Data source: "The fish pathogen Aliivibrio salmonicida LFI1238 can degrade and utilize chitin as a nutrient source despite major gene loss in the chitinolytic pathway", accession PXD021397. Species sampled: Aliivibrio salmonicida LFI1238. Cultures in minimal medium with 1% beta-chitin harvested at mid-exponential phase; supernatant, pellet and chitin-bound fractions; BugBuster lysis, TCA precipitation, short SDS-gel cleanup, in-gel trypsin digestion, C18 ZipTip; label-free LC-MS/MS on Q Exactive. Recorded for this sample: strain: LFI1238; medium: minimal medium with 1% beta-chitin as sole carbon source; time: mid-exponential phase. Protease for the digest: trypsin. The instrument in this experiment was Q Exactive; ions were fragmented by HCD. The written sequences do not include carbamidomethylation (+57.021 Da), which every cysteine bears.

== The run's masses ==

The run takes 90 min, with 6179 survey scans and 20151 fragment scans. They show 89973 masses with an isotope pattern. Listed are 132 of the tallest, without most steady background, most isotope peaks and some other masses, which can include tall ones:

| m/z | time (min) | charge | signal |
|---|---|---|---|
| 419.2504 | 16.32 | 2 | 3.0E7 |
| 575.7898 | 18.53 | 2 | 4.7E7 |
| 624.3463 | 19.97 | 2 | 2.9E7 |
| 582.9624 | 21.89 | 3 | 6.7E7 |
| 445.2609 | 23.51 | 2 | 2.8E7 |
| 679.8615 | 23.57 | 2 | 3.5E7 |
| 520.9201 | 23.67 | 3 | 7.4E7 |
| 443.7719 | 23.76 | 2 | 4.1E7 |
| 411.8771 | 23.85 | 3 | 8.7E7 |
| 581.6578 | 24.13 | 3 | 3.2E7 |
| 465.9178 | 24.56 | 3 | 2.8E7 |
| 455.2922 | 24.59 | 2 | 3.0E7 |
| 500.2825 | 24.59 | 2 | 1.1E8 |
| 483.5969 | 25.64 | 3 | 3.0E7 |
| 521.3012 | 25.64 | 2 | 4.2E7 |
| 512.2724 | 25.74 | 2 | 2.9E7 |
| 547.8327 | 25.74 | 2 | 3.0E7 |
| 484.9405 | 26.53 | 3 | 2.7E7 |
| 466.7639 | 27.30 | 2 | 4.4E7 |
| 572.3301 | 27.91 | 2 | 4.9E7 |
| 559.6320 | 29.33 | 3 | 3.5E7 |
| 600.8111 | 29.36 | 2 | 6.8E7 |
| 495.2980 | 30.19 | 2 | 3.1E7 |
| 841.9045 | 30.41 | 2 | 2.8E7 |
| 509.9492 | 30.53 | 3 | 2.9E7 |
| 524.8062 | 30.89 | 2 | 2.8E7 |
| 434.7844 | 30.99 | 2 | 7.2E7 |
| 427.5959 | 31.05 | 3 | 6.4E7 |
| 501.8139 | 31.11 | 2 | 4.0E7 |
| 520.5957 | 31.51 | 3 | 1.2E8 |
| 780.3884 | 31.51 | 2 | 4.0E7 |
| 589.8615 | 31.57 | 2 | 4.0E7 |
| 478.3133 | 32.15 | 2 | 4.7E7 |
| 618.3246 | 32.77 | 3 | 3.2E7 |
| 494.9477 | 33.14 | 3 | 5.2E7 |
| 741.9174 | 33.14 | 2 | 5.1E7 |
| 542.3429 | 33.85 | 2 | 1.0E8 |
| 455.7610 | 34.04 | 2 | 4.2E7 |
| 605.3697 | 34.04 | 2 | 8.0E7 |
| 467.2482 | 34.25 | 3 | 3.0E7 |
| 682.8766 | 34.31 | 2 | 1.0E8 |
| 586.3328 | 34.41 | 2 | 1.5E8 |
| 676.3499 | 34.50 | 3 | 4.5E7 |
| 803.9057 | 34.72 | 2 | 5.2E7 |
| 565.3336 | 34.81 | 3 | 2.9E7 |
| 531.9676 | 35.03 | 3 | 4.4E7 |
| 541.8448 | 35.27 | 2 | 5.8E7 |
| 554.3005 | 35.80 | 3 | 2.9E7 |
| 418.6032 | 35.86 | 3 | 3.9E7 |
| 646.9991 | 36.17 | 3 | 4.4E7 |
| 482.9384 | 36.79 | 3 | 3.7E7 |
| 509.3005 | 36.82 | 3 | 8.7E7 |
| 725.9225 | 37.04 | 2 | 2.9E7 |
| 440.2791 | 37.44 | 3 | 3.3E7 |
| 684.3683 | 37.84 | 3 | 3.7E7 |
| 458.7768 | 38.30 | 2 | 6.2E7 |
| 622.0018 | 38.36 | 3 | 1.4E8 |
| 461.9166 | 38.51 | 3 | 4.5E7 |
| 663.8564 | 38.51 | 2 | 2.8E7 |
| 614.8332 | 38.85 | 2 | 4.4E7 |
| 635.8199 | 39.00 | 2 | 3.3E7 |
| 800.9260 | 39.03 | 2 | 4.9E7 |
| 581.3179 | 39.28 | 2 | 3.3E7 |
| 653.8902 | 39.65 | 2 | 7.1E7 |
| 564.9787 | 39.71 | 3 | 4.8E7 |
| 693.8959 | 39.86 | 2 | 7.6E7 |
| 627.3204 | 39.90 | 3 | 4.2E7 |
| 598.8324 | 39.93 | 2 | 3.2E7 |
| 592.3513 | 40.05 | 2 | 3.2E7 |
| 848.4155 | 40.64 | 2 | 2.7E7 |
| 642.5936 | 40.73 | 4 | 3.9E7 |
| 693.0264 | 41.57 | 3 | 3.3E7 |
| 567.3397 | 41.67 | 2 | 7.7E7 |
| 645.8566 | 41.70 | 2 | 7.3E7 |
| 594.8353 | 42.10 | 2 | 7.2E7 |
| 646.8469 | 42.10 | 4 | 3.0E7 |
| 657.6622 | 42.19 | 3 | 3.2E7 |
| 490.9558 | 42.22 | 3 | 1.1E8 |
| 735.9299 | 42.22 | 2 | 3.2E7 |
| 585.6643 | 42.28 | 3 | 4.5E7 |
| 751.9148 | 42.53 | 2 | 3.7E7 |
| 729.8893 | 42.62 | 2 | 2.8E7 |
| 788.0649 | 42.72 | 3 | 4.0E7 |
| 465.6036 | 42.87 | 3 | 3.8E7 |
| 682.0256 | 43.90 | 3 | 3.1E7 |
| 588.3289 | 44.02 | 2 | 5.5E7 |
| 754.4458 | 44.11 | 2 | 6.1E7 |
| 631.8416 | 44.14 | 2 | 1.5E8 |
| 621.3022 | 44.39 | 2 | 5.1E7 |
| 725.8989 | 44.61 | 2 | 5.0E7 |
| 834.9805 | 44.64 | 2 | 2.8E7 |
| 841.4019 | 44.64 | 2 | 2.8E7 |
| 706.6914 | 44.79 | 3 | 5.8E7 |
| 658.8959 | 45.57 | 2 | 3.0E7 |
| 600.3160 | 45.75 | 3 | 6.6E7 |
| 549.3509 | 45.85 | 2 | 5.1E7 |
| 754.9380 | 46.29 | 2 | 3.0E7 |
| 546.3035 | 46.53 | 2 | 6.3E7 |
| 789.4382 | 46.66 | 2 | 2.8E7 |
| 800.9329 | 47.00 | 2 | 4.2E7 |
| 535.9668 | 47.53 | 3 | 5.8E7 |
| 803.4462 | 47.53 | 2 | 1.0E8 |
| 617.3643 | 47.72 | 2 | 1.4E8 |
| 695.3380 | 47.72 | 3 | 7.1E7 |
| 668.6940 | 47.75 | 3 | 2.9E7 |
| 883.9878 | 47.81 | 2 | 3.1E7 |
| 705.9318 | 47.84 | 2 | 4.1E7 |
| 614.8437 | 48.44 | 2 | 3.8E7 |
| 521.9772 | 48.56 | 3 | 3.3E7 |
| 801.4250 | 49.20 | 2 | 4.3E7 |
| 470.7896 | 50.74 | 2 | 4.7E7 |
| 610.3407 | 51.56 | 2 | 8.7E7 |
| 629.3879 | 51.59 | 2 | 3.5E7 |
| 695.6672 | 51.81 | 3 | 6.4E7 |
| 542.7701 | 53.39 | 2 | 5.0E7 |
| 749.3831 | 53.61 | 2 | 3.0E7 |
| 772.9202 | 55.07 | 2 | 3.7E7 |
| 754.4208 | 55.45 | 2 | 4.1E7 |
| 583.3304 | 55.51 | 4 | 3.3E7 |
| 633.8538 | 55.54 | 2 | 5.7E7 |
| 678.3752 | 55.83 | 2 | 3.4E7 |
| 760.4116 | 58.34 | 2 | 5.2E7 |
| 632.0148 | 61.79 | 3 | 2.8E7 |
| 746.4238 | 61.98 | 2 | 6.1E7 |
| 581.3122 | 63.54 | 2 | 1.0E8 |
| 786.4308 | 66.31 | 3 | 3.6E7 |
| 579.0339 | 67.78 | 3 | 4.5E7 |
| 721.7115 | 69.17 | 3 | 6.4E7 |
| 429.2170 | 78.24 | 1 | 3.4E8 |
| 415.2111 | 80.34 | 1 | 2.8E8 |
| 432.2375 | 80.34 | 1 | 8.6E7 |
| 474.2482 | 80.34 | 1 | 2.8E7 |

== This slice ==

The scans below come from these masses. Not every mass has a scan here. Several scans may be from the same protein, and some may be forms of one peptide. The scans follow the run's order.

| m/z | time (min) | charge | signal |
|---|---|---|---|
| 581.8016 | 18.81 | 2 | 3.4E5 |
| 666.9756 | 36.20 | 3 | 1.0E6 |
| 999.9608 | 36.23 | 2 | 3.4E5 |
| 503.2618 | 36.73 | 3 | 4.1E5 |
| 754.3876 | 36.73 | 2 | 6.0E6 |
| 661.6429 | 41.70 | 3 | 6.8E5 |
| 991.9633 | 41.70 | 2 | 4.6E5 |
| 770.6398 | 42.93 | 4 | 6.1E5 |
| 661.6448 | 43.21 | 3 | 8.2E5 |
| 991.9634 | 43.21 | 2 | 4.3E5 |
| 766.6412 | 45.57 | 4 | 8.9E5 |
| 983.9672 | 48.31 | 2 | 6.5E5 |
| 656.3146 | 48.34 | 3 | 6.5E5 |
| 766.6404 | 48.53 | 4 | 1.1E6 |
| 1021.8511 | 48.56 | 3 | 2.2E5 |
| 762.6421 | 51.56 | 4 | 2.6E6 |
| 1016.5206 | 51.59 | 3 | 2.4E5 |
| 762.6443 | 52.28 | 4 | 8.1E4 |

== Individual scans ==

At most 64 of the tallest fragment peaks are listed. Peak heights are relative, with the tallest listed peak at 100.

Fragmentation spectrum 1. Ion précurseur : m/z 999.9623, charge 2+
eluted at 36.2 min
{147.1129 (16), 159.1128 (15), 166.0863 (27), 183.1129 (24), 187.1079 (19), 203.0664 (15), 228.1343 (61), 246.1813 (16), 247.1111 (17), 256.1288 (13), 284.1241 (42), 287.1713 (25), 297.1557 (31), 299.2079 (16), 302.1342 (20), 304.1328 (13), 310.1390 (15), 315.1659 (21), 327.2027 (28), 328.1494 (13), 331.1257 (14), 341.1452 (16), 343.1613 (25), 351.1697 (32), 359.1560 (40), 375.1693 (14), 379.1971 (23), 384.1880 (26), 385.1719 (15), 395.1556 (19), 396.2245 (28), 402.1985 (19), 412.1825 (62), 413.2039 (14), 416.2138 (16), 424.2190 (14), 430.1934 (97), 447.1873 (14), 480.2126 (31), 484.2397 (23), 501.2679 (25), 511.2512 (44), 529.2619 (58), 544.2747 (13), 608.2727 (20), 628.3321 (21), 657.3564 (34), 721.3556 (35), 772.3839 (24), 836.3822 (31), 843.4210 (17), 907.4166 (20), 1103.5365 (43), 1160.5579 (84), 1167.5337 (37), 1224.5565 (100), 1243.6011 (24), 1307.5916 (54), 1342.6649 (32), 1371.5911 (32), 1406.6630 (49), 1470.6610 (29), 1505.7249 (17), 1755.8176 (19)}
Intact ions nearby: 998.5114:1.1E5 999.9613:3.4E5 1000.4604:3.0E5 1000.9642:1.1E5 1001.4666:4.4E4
Peaks accounted for: y1 +K at 147.1129; y3 +GM[Oxidation] at 351.1697; y4 +E at 480.2126; y5 +Q at 608.2727; y6 +L at 721.3556; y7 +D at 836.3822; y8 +A at 907.4166; y10 +PY at 1167.5337; y11 +G at 1224.5565; y12 +M[Oxidation] at 1371.5911; y13 +V at 1470.6610; b2 +DS at 203.0664; b3 +V at 302.1342; b4 +G at 359.1560; b5 +A at 430.1934; b6 +V at 529.2619; b7 +V at 628.3321; y3-CH4SO at 287.1713; y4-CH4SO at 416.2138; y5-CH4SO at 544.2747; y6-CH4SO at 657.3564; y7-CH4SO at 772.3839; y8-CH4SO at 843.4210; y10-CH4SO at 1103.5365; y11-CH4SO at 1160.5579; y12-CH4SO at 1307.5916; y13-CH4SO at 1406.6630; y14-CH4SO at 1505.7249; b3-H2O at 284.1241; b4-H2O at 341.1452; b5-H2O at 412.1825; b6-H2O at 511.2512; a5 at 402.1985; a6 at 501.2679; int SV-CO at 159.1128; int SV at 187.1079; int VGA at 228.1343; int VM[Oxidation] at 247.1111; int VM[Oxidation]G at 304.1328; int SVGA at 315.1659; int VGAV at 327.2027; int PYAD at 447.1873
Best candidate: DSVGAVVM[Oxidation]GPYADLQEGM[Oxidation]K
ID confidence: confident, 99%
Source protein: ATP synthase subunit alpha (atpA, B6EHT9)

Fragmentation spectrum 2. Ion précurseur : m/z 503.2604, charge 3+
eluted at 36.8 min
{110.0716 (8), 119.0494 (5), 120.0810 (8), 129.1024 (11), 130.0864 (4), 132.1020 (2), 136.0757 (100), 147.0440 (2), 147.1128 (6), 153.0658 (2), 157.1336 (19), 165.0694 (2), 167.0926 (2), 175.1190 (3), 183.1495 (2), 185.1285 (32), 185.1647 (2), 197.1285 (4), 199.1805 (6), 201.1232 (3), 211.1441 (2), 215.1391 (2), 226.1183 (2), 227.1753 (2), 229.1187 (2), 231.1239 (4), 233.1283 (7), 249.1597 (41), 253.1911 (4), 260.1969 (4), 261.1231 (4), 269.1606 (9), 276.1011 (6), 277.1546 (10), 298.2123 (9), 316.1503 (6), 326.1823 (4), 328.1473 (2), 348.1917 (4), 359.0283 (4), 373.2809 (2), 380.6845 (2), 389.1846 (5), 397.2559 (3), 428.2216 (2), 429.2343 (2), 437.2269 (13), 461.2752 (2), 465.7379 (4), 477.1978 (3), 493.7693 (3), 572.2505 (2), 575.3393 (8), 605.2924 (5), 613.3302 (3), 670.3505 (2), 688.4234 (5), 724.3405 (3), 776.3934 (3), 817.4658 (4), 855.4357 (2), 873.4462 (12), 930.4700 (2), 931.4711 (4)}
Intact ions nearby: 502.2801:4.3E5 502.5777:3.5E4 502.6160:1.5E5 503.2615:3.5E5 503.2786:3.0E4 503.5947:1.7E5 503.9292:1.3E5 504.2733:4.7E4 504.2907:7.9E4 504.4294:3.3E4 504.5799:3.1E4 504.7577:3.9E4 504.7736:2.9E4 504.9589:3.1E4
Peaks accounted for: y1 +K at 147.1128; y2 +I at 260.1969; y3 +L at 373.2809; y5 +SD at 575.3393; y6 +I at 688.4234; y7 +E at 817.4658; b2 +M[Oxidation]Q at 276.1011; b3 +L at 389.1846; y1-H2O at 129.1024; y1-NH3 at 130.0864; b5-H2O at 572.2505
Best candidate: M[Oxidation]QLNSTEISDLIK
ID confidence: probable, 90%
Source protein: ATP synthase subunit alpha (atpA, B6EHT9)

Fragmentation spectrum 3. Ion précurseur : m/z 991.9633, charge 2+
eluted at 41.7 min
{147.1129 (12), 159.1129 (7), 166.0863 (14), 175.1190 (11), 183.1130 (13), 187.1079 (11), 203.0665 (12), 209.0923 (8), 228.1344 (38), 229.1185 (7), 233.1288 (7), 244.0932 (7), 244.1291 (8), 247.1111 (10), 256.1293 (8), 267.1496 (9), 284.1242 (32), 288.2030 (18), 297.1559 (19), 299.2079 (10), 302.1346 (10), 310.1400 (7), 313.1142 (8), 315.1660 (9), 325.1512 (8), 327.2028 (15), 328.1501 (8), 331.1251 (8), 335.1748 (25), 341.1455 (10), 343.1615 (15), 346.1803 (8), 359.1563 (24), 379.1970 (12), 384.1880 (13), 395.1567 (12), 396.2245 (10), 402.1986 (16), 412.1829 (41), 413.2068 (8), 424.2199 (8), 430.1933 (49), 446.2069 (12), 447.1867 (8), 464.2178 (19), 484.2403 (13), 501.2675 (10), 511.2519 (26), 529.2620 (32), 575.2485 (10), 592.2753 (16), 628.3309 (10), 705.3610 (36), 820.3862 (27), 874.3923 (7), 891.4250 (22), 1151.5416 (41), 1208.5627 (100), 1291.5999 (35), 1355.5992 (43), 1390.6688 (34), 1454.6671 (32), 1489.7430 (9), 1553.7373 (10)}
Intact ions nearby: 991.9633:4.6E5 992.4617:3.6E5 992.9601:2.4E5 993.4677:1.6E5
Relative to scan 1, the neutral mass is about 16.00 Da lighter. The peaks in common include scan 1's b2, b3, b4, b5, b6, b7 and y1. Moved by the same mass: that scan's y3 to 335.1748, y4 to 464.2178, y5 to 592.2753, y6 to 705.3610, y7 to 820.3862.
Peaks accounted for: y1 +K at 147.1129; y3 +GM at 335.1748; y4 +E at 464.2178; y5 +Q at 592.2753; y6 +L at 705.3610; y7 +D at 820.3862; y8 +A at 891.4250; y10 +PY at 1151.5416; y11 +G at 1208.5627; y12 +M[Oxidation] at 1355.5992; y13 +V at 1454.6671; y14 +V at 1553.7373; b2 +DS at 203.0665; b3 +V at 302.1346; b4 +G at 359.1563; b5 +A at 430.1933; b6 +V at 529.2620; b7 +V at 628.3309; y4-H2O at 446.2069; y4-NH3 at 447.1867; y5-NH3 at 575.2485; y8-NH3 at 874.3923; y12-CH4SO at 1291.5999; y13-CH4SO at 1390.6688; y14-CH4SO at 1489.7430; b3-H2O at 284.1242; b4-H2O at 341.1455; b5-H2O at 412.1829; b6-H2O at 511.2519; a5 at 402.1986; a6 at 501.2675; int SV-CO at 159.1129; int SV at 187.1079; int VGA at 228.1344; int DL at 229.1185; int SVG at 244.1291; int VM[Oxidation] at 247.1111; int SVGA at 315.1660; int VGAV at 327.2028; int VVM[Oxidation] at 346.1803
Best candidate: DSVGAVVM[Oxidation]GPYADLQEGMK
ID confidence: confident, 99%
Source protein: ATP synthase subunit alpha (atpA, B6EHT9)

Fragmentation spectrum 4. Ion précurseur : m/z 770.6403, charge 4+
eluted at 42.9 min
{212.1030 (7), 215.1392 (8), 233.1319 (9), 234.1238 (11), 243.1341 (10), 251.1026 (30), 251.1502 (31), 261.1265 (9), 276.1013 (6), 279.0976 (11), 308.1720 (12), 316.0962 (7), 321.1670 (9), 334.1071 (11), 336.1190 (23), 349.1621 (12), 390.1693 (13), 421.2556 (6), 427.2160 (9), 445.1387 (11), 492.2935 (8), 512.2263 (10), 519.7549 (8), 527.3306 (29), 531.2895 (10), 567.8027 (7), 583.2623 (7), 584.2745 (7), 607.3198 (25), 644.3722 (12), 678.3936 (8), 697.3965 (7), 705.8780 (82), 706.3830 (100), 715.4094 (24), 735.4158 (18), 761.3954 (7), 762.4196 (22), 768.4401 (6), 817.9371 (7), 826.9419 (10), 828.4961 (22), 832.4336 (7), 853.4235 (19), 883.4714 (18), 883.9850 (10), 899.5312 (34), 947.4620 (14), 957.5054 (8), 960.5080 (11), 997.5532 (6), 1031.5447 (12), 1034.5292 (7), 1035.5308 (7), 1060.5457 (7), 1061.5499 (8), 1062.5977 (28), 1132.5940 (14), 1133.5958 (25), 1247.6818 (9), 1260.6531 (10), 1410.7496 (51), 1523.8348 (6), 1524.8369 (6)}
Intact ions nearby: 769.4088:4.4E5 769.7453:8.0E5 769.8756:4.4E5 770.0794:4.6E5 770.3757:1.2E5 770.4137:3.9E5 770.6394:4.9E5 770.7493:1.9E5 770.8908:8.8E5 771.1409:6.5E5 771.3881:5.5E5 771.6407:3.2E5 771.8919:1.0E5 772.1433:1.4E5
Peaks accounted for: y4 at 531.2895; y5 +L at 644.3722; y6 +A at 715.4094; y7 +L at 828.4961; y8 +A at 899.5312; y9 +Y at 1062.5977; y13 at 1410.7496; y13²⁺ at 705.8780; y14 +L at 1523.8348; y14²⁺ at 762.4196; y15²⁺ +E at 826.9419; b2 +IH at 251.1502; b3 +G at 308.1720; b4 +L at 421.2556; b5 +A at 492.2935; b6 +D at 607.3198; b7 +V at 706.3830; b8 +M[Oxidation] at 853.4235; b8²⁺ at 427.2160; b10²⁺ +QG at 519.7549; b11²⁺ +E at 584.2745; y6-H2O at 697.3965; y15-H2O²⁺ at 817.9371; a7 at 678.3936; int PGG at 212.1030; int IE-CO at 215.1392; int M[Oxidation]I-CO at 233.1319; int IE at 243.1341; int M[Oxidation]I at 261.1265; int M[Oxidation]Q at 276.1013; int GEM[Oxidation]-H2O at 316.0962; int GEM[Oxidation] at 334.1071; int PGGH at 349.1621; int EM[Oxidation]I at 390.1693; int PGGHY at 512.2263; int PGGHYA at 583.2623; y14 iso1 at 1524.8369
Best candidate: IHGLADVM[Oxidation]QGEM[Oxidation]IELPGGHYALALNLER
ID confidence: confident, 99%
Source protein: ATP synthase subunit alpha (atpA, B6EHT9)
Further peaks fit a co-eluting peptide: GITNLHVPSDVIIDASM[Oxidation]PAALR (3+), giving y5 at 527.3306; b7 at 735.4158; y7 at 761.3954; y8 at 832.4336; y9 at 947.4620; b10 at 1034.5292; y10 at 1060.5457; b11 at 1133.5958

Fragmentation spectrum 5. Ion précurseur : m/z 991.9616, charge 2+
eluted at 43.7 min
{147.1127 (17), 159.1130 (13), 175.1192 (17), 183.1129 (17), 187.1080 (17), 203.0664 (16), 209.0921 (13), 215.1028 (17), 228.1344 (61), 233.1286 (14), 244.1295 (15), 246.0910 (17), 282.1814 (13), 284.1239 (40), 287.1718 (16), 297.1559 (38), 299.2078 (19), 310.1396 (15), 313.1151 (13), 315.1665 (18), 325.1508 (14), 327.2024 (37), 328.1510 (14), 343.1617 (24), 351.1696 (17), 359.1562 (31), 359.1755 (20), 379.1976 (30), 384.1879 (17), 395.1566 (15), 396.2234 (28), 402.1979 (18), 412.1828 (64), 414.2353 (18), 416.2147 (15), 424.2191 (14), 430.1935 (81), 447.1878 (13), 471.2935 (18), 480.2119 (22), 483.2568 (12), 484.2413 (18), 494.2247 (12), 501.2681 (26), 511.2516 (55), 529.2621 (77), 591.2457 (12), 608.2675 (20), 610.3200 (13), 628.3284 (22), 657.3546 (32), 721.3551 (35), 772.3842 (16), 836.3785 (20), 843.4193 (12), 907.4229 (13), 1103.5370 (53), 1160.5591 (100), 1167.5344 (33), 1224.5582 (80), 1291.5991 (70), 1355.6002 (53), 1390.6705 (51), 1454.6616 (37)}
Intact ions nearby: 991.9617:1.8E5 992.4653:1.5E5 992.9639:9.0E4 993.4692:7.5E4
Same precursor as scan 3, but 2 min later. A modification may sit on another residue here, which would move the fragments between the two sites. Shared peaks include that scan's b2, b4, b5, b6, b7, y1, y12 and y13.
Peaks accounted for: y1 +K at 147.1127; y3 +GM[Oxidation] at 351.1696; y4 +E at 480.2119; y5 +Q at 608.2675; y6 +L at 721.3551; y7 +D at 836.3785; y8 +A at 907.4229; y10 +PY at 1167.5344; y11 +G at 1224.5582; y12 +M at 1355.6002; y13 +V at 1454.6616; b2 +DS at 203.0664; b4 +VG at 359.1562; b5 +A at 430.1935; b6 +V at 529.2621; b7 +V at 628.3284; y3-CH4SO at 287.1718; y4-CH4SO at 416.2147; y5-NH3 at 591.2457; y6-CH4SO at 657.3546; y7-CH4SO at 772.3842; y8-CH4SO at 843.4193; y10-CH4SO at 1103.5370; y11-CH4SO at 1160.5591; y12-CH4SO at 1291.5991; y13-CH4SO at 1390.6705; b3-H2O at 284.1239; b5-H2O at 412.1828; b6-H2O at 511.2516; b7-H2O at 610.3200; a5 at 402.1979; a6 at 501.2681; int SV-CO at 159.1130; int SV at 187.1080; int VGA at 228.1344; int SVG at 244.1295; int SVGA at 315.1665; int VGAV at 327.2024; int PYAD at 447.1878
Best candidate: DSVGAVVMGPYADLQEGM[Oxidation]K
ID confidence: confident, 99%
Source protein: ATP synthase subunit alpha (atpA, B6EHT9)

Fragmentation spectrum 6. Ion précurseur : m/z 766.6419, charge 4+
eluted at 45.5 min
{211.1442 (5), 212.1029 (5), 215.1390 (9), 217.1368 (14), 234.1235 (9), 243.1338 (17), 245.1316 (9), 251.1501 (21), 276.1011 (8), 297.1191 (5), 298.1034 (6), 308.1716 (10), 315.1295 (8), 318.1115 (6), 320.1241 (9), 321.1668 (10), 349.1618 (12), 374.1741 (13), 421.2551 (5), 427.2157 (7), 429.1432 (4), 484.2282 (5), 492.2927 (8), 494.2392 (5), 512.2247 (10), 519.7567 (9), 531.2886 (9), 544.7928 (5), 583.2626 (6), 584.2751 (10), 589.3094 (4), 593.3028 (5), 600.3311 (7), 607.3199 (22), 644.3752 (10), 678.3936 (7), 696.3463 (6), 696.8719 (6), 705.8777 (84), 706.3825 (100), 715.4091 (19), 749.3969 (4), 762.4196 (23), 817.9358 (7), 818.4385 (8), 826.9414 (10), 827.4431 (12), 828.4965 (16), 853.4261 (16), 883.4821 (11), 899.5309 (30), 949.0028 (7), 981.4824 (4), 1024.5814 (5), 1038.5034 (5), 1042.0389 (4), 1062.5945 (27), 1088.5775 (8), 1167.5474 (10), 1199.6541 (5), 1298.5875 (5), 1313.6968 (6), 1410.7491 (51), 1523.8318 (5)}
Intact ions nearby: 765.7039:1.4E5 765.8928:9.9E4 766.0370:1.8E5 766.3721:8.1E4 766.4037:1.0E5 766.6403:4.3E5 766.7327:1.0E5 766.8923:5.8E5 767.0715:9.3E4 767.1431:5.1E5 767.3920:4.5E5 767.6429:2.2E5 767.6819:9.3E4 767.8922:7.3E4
Relative to scan 4, this peptide measures about 15.99 Da lighter. The peaks in common include scan 4's y7, y8, y9, y13, y13²⁺, y14, y14²⁺ and y15²⁺.
Peaks accounted for: y4 at 531.2886; y5 +L at 644.3752; y6 +A at 715.4091; y7 +L at 828.4965; y8 +A at 899.5309; y9 +Y at 1062.5945; y10 +H at 1199.6541; y10²⁺ at 600.3311; y12 +GG at 1313.6968; y13 +P at 1410.7491; y13²⁺ at 705.8777; y14 +L at 1523.8318; y14²⁺ at 762.4196; y15²⁺ +E at 826.9414; y16²⁺ +I at 883.4821; y17²⁺ +M at 949.0028; y19²⁺ +GE at 1042.0389; b2 +IH at 251.1501; b3 +G at 308.1716; b4 +L at 421.2551; b5 +A at 492.2927; b6 +D at 607.3199; b7 +V at 706.3825; b8 +M[Oxidation] at 853.4261; b8²⁺ at 427.2157; b9 +Q at 981.4824; b10 +G at 1038.5034; b10²⁺ at 519.7567; b11 +E at 1167.5474; b11²⁺ at 584.2751; b12 +M at 1298.5875; y13-H2O²⁺ at 696.8719; y15-H2O²⁺ at 817.9358; b6-H2O at 589.3094; a7 at 678.3936; int LP at 211.1442; int PGG at 212.1029; int IE-CO at 215.1390; int MI-CO at 217.1368; int IE at 243.1338; int MI at 245.1316; int M[Oxidation]Q at 276.1011; int QGE-H2O at 297.1191; int QGE at 315.1295; int GEM at 318.1115; int PGGH at 349.1618; int EMI at 374.1741; int PGGHY at 512.2247; int PGGHYA at 583.2626; y15-H2O²⁺ iso1 at 818.4385; y15²⁺ iso1 at 827.4431
Best candidate: IHGLADVM[Oxidation]QGEMIELPGGHYALALNLER
ID confidence: confident, 99%
Source protein: ATP synthase subunit alpha (atpA, B6EHT9)

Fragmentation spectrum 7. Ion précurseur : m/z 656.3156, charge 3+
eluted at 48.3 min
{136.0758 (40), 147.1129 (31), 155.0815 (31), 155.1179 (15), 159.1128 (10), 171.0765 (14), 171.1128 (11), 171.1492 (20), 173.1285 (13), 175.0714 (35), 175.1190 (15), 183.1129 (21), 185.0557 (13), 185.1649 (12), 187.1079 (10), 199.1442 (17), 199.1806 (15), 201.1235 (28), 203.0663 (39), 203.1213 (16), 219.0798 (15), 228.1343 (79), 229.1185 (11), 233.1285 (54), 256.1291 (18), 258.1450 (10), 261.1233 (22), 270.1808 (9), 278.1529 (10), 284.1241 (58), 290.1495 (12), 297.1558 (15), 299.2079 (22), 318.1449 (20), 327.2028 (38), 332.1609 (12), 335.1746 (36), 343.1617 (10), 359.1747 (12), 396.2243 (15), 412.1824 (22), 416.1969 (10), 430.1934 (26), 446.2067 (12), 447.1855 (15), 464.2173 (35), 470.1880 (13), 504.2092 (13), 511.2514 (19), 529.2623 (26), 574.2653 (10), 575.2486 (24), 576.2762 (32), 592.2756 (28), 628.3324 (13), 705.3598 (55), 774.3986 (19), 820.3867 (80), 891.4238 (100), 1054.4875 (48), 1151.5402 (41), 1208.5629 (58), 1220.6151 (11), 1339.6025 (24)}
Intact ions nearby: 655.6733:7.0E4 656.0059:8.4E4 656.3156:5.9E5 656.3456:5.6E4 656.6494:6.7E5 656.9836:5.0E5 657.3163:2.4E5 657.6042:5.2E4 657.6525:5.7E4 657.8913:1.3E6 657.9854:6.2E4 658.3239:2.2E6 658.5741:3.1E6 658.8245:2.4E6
Against scan 5, the neutral mass is about 15.98 Da lighter. The peaks in common include scan 5's b2, b5, b6, b7 and y1. Moved by the same mass: scan 5's y4 to 464.2173, y5 to 592.2756, y6 to 705.3598, y7 to 820.3867, y8 to 891.4238.
Peaks accounted for: y1 +K at 147.1129; y2 +M at 278.1529; y3 +G at 335.1746; y4 +E at 464.2173; y5 +Q at 592.2756; y6 +L at 705.3598; y7 +D at 820.3867; y8 +A at 891.4238; y9 +Y at 1054.4875; y10 +P at 1151.5402; y10²⁺ at 576.2762; y11 +G at 1208.5629; y12 +M at 1339.6025; b2 +DS at 203.0663; b5 +VGA at 430.1934; b6 +V at 529.2623; b7 +V at 628.3324; y2-NH3 at 261.1233; y3-NH3 at 318.1449; y4-H2O at 446.2067; y5-H2O at 574.2653; y5-NH3 at 575.2486; b2-H2O at 185.0557; b3-H2O at 284.1241; b5-H2O at 412.1824; b6-H2O at 511.2514; a2 at 175.0714; int GP at 155.0815; int SV-CO at 159.1128; int AV at 171.1128; int VV-CO at 171.1492; int SV at 187.1079; int VV at 199.1442; int DL-CO at 201.1235; int VGA at 228.1343; int DL at 229.1185; int AVV at 270.1808; int VGAV at 327.2028; int PYA at 332.1609; int PYAD at 447.1855; Imm-Y at 136.0758
Best candidate: DSVGAVVMGPYADLQEGMK
ID confidence: confident, 99%
Source protein: ATP synthase subunit alpha (atpA, B6EHT9)

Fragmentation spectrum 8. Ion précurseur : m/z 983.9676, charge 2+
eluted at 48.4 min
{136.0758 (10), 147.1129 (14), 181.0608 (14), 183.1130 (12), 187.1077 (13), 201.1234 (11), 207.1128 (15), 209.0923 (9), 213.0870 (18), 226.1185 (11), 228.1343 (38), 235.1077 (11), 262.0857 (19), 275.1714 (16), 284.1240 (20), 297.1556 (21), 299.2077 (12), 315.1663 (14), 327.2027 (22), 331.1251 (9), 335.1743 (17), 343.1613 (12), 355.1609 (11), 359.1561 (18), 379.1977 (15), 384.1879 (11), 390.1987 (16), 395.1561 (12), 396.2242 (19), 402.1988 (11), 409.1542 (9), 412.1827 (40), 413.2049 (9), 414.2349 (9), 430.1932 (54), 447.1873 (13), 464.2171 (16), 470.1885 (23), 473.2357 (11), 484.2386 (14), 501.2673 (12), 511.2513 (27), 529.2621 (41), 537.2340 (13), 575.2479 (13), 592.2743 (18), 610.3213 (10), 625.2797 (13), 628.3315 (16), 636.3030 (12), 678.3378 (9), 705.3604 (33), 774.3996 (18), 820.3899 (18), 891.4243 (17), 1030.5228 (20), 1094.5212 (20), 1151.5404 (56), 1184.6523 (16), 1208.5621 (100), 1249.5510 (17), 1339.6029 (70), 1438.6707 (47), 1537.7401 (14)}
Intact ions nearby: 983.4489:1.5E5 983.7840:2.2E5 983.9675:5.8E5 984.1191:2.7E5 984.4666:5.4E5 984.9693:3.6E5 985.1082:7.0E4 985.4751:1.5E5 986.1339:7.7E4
Same neutral mass as scan 7, in a different charge state and at about the same time. Shared peaks include scan 7's y4, y5, y6, y7, y8, y10, y11 and y12.
Peaks accounted for: y1 +K at 147.1129; y3 +GM at 335.1743; y4 +E at 464.2171; y5 +Q at 592.2743; y6 +L at 705.3604; y7 +D at 820.3899; y8 +A at 891.4243; y10 +PY at 1151.5404; y11 +G at 1208.5621; y12 +M at 1339.6029; y13 +V at 1438.6707; y14 +V at 1537.7401; b4 at 359.1561; b5 +A at 430.1932; b6 +V at 529.2621; b7 +V at 628.3315; y4-NH3 at 447.1873; y5-NH3 at 575.2479; b3-H2O at 284.1240; b5-H2O at 412.1827; b6-H2O at 511.2513; b7-H2O at 610.3213; a5 at 402.1988; a6 at 501.2673; int SV at 187.1077; int YA-CO at 207.1128; int VGA at 228.1343; int YA at 235.1077; int SVGA at 315.1663; int VGAV at 327.2027; Imm-Y at 136.0758
Best candidate: DSVGAVVMGPYADLQEGMK
ID confidence: confident, 99%
Source protein: ATP synthase subunit alpha (atpA, B6EHT9)

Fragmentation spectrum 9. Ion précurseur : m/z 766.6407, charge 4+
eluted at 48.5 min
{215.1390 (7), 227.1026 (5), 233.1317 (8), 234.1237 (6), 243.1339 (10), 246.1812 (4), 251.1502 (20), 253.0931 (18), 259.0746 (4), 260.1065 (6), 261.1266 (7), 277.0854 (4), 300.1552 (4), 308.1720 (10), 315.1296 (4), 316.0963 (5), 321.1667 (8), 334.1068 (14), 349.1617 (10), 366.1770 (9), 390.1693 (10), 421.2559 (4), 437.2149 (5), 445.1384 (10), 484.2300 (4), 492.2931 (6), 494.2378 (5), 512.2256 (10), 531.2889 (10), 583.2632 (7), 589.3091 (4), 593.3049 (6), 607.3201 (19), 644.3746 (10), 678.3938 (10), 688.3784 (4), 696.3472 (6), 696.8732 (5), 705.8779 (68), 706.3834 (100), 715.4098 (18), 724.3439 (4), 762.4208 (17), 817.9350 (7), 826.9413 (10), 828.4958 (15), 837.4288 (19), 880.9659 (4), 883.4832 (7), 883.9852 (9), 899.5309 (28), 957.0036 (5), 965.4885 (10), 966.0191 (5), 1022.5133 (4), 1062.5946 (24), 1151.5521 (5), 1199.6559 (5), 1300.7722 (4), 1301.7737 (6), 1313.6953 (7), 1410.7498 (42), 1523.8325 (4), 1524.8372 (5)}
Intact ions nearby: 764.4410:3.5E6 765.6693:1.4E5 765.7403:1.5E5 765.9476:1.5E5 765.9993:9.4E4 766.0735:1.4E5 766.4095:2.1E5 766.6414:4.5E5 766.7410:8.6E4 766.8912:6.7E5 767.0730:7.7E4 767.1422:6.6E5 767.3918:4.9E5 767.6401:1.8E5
The same precursor as scan 6, but 3 min later. A modification may sit on another residue here, which would move the fragments between the two sites. Shared peaks include scan 6's y10, y12, y13, y13²⁺, y14, y14²⁺, y15²⁺ and y16²⁺.
Peaks accounted for: y4 at 531.2889; y5 +L at 644.3746; y6 +A at 715.4098; y7 +L at 828.4958; y8 +A at 899.5309; y9 +Y at 1062.5946; y10 +H at 1199.6559; y12 +GG at 1313.6953; y13 +P at 1410.7498; y13²⁺ at 705.8779; y14 +L at 1523.8325; y14²⁺ at 762.4208; y15²⁺ +E at 826.9413; y16²⁺ +I at 883.4832; y17²⁺ +M[Oxidation] at 957.0036; b2 +IH at 251.1502; b3 +G at 308.1720; b4 +L at 421.2559; b5 +A at 492.2931; b6 +D at 607.3201; b7 +V at 706.3834; b8 +M at 837.4288; b9 +Q at 965.4885; b10 +G at 1022.5133; b11 +E at 1151.5521; y13-H2O²⁺ at 696.8732; y15-H2O²⁺ at 817.9350; b6-H2O at 589.3091; b7-H2O at 688.3784; a7 at 678.3938; int IE-CO at 215.1390; int M[Oxidation]I-CO at 233.1317; int IE at 243.1339; int EM[Oxidation]-H2O at 259.0746; int MQ at 260.1065; int M[Oxidation]I at 261.1266; int EM[Oxidation] at 277.0854; int LAD at 300.1552; int QGE at 315.1296; int GEM[Oxidation]-H2O at 316.0963; int GEM[Oxidation] at 334.1068; int PGGH at 349.1617; int EM[Oxidation]I at 390.1693; int PGGHY at 512.2256; int PGGHYA at 583.2632; y16²⁺ iso1 at 883.9852; y14 iso1 at 1524.8372
Best candidate: IHGLADVMQGEM[Oxidation]IELPGGHYALALNLER
ID confidence: confident, 99%
Source protein: ATP synthase subunit alpha (atpA, B6EHT9)

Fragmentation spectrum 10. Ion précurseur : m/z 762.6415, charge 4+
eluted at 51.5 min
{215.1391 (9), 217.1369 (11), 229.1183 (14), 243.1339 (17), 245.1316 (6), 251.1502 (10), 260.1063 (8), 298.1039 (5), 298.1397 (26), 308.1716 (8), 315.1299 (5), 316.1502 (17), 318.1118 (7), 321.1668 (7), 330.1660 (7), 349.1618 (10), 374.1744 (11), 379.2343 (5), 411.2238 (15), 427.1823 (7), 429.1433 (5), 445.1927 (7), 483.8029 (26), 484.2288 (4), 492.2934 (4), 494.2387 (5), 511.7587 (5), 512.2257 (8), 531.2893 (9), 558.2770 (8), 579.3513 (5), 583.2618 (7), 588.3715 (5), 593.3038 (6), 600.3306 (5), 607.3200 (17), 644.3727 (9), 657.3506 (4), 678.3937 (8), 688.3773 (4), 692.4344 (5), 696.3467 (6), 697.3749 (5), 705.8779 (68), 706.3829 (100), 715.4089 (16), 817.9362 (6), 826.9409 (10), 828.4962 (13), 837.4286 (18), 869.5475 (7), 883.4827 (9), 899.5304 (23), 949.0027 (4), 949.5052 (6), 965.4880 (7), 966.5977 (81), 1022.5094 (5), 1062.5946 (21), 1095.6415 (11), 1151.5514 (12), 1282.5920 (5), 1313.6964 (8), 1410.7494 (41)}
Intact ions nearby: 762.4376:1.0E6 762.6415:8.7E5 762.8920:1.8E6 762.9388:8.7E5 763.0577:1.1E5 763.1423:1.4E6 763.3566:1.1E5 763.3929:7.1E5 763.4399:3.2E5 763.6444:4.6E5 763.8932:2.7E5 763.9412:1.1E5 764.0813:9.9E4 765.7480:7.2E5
Compared with scan 9, the neutral mass is about 16.00 Da lighter. Recurring here: scan 9's y7, y8, y9, y12, y13, y13²⁺, y15²⁺ and y16²⁺. Shifted by that mass, divided by the ion's charge: that scan's y17²⁺ to 949.0027.
Peaks accounted for: y4 at 531.2893; y5 +L at 644.3727; y6 +A at 715.4089; y7 +L at 828.4962; y8 +A at 899.5304; y9 +Y at 1062.5946; y10²⁺ +H at 600.3306; y12 +GG at 1313.6964; y12²⁺ at 657.3506; y13 +P at 1410.7494; y13²⁺ at 705.8779; y15²⁺ +EL at 826.9409; y16²⁺ +I at 883.4827; y17²⁺ +M at 949.0027; b2 +IH at 251.1502; b3 +G at 308.1716; b5 +LA at 492.2934; b6 +D at 607.3200; b7 +V at 706.3829; b8 +M at 837.4286; b9 +Q at 965.4880; b10 +G at 1022.5094; b10²⁺ at 511.7587; b11 +E at 1151.5514; b12 +M at 1282.5920; y15-H2O²⁺ at 817.9362; b7-H2O at 688.3773; a7 at 678.3937; int IE-CO at 215.1391; int MI-CO at 217.1369; int IE at 243.1339; int MI at 245.1316; int MQ at 260.1063; int QGE at 315.1299; int GEM at 318.1118; int PGGH at 349.1618; int EMI at 374.1744; int PGGHY at 512.2257; int PGGHYA at 583.2618; y17²⁺ iso1 at 949.5052
Best candidate: IHGLADVMQGEMIELPGGHYALALNLER
ID confidence: confident, 99%
Source protein: ATP synthase subunit alpha (atpA, B6EHT9)

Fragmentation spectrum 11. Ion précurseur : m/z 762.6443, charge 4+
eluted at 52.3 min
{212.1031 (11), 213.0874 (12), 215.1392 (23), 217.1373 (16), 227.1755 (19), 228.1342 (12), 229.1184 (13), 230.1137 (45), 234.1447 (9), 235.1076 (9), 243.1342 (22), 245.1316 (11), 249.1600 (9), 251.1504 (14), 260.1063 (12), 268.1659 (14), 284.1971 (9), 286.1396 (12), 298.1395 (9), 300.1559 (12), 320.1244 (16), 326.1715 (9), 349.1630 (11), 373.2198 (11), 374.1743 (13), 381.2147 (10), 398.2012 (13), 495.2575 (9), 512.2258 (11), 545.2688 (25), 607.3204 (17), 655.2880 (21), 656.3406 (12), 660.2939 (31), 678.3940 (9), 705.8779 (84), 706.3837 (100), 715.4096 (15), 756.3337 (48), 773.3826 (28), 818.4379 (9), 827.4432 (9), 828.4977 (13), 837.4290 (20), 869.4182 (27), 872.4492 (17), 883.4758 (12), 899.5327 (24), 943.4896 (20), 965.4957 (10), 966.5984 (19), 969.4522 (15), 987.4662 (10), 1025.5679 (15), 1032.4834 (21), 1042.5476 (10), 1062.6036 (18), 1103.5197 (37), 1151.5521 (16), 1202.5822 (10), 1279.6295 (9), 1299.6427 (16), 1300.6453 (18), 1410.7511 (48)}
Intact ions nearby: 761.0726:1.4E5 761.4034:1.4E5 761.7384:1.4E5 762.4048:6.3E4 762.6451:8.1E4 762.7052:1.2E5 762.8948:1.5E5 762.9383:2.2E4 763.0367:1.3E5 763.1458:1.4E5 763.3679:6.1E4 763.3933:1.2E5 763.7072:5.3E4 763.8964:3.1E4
Same precursor as scan 10. The peaks in common include scan 10's b11, y6, y7, y8, y9, y13, y13²⁺ and y16²⁺.
Peaks accounted for: y6 at 715.4096; y7 +L at 828.4977; y8 +A at 899.5327; y9 +Y at 1062.6036; y13 at 1410.7511; y13²⁺ at 705.8779; y16²⁺ +IEL at 883.4758; b2 +IH at 251.1504; b6 at 607.3204; b7 +V at 706.3837; b8 +M at 837.4290; b9 +Q at 965.4957; b11 +GE at 1151.5521; a7 at 678.3940; int PGG at 212.1031; int LPG at 268.1659; int ADV at 286.1396; int LAD at 300.1559; int PGGH at 349.1630; int EMI at 374.1743; int PGGHY at 512.2258
Best candidate: IHGLADVMQGEMIELPGGHYALALNLER
ID confidence: probable, 90%
Source protein: ATP synthase subunit alpha (atpA, B6EHT9)

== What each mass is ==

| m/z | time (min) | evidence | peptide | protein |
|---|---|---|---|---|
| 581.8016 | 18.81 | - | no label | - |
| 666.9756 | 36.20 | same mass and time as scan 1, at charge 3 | DSVGAVVM[Oxidation]GPYADLQEGM[Oxidation]K | atpA |
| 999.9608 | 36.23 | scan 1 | DSVGAVVM[Oxidation]GPYADLQEGM[Oxidation]K | atpA |
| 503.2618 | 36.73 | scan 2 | M[Oxidation]QLNSTEISDLIK | atpA |
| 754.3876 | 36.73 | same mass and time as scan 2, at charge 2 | M[Oxidation]QLNSTEISDLIK | atpA |
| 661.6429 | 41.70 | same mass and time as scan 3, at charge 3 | DSVGAVVM[Oxidation]GPYADLQEGMK | atpA |
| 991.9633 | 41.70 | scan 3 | DSVGAVVM[Oxidation]GPYADLQEGMK | atpA |
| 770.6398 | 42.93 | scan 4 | IHGLADVM[Oxidation]QGEM[Oxidation]IELPGGHYALALNLER | atpA |
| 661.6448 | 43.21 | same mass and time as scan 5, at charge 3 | DSVGAVVMGPYADLQEGM[Oxidation]K | atpA |
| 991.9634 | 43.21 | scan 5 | DSVGAVVMGPYADLQEGM[Oxidation]K | atpA |
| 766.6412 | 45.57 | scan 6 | IHGLADVM[Oxidation]QGEMIELPGGHYALALNLER | atpA |
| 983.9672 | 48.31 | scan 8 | DSVGAVVMGPYADLQEGMK | atpA |
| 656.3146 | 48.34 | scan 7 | DSVGAVVMGPYADLQEGMK | atpA |
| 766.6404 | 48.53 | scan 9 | IHGLADVMQGEM[Oxidation]IELPGGHYALALNLER | atpA |
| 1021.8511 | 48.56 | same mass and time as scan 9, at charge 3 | IHGLADVMQGEM[Oxidation]IELPGGHYALALNLER | atpA |
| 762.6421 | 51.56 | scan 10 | IHGLADVMQGEMIELPGGHYALALNLER | atpA |
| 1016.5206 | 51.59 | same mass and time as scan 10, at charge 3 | IHGLADVMQGEMIELPGGHYALALNLER | atpA |
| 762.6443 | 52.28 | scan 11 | IHGLADVMQGEMIELPGGHYALALNLER | atpA |

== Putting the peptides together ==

- Scans 1, 2, 3, 4, 5, 6, 7, 8, 9, 10 and 11: 3 peptides of ATP synthase subunit alpha (atpA, B6EHT9). These scans cover residues 1-13 and 41-87 of its 513 residues.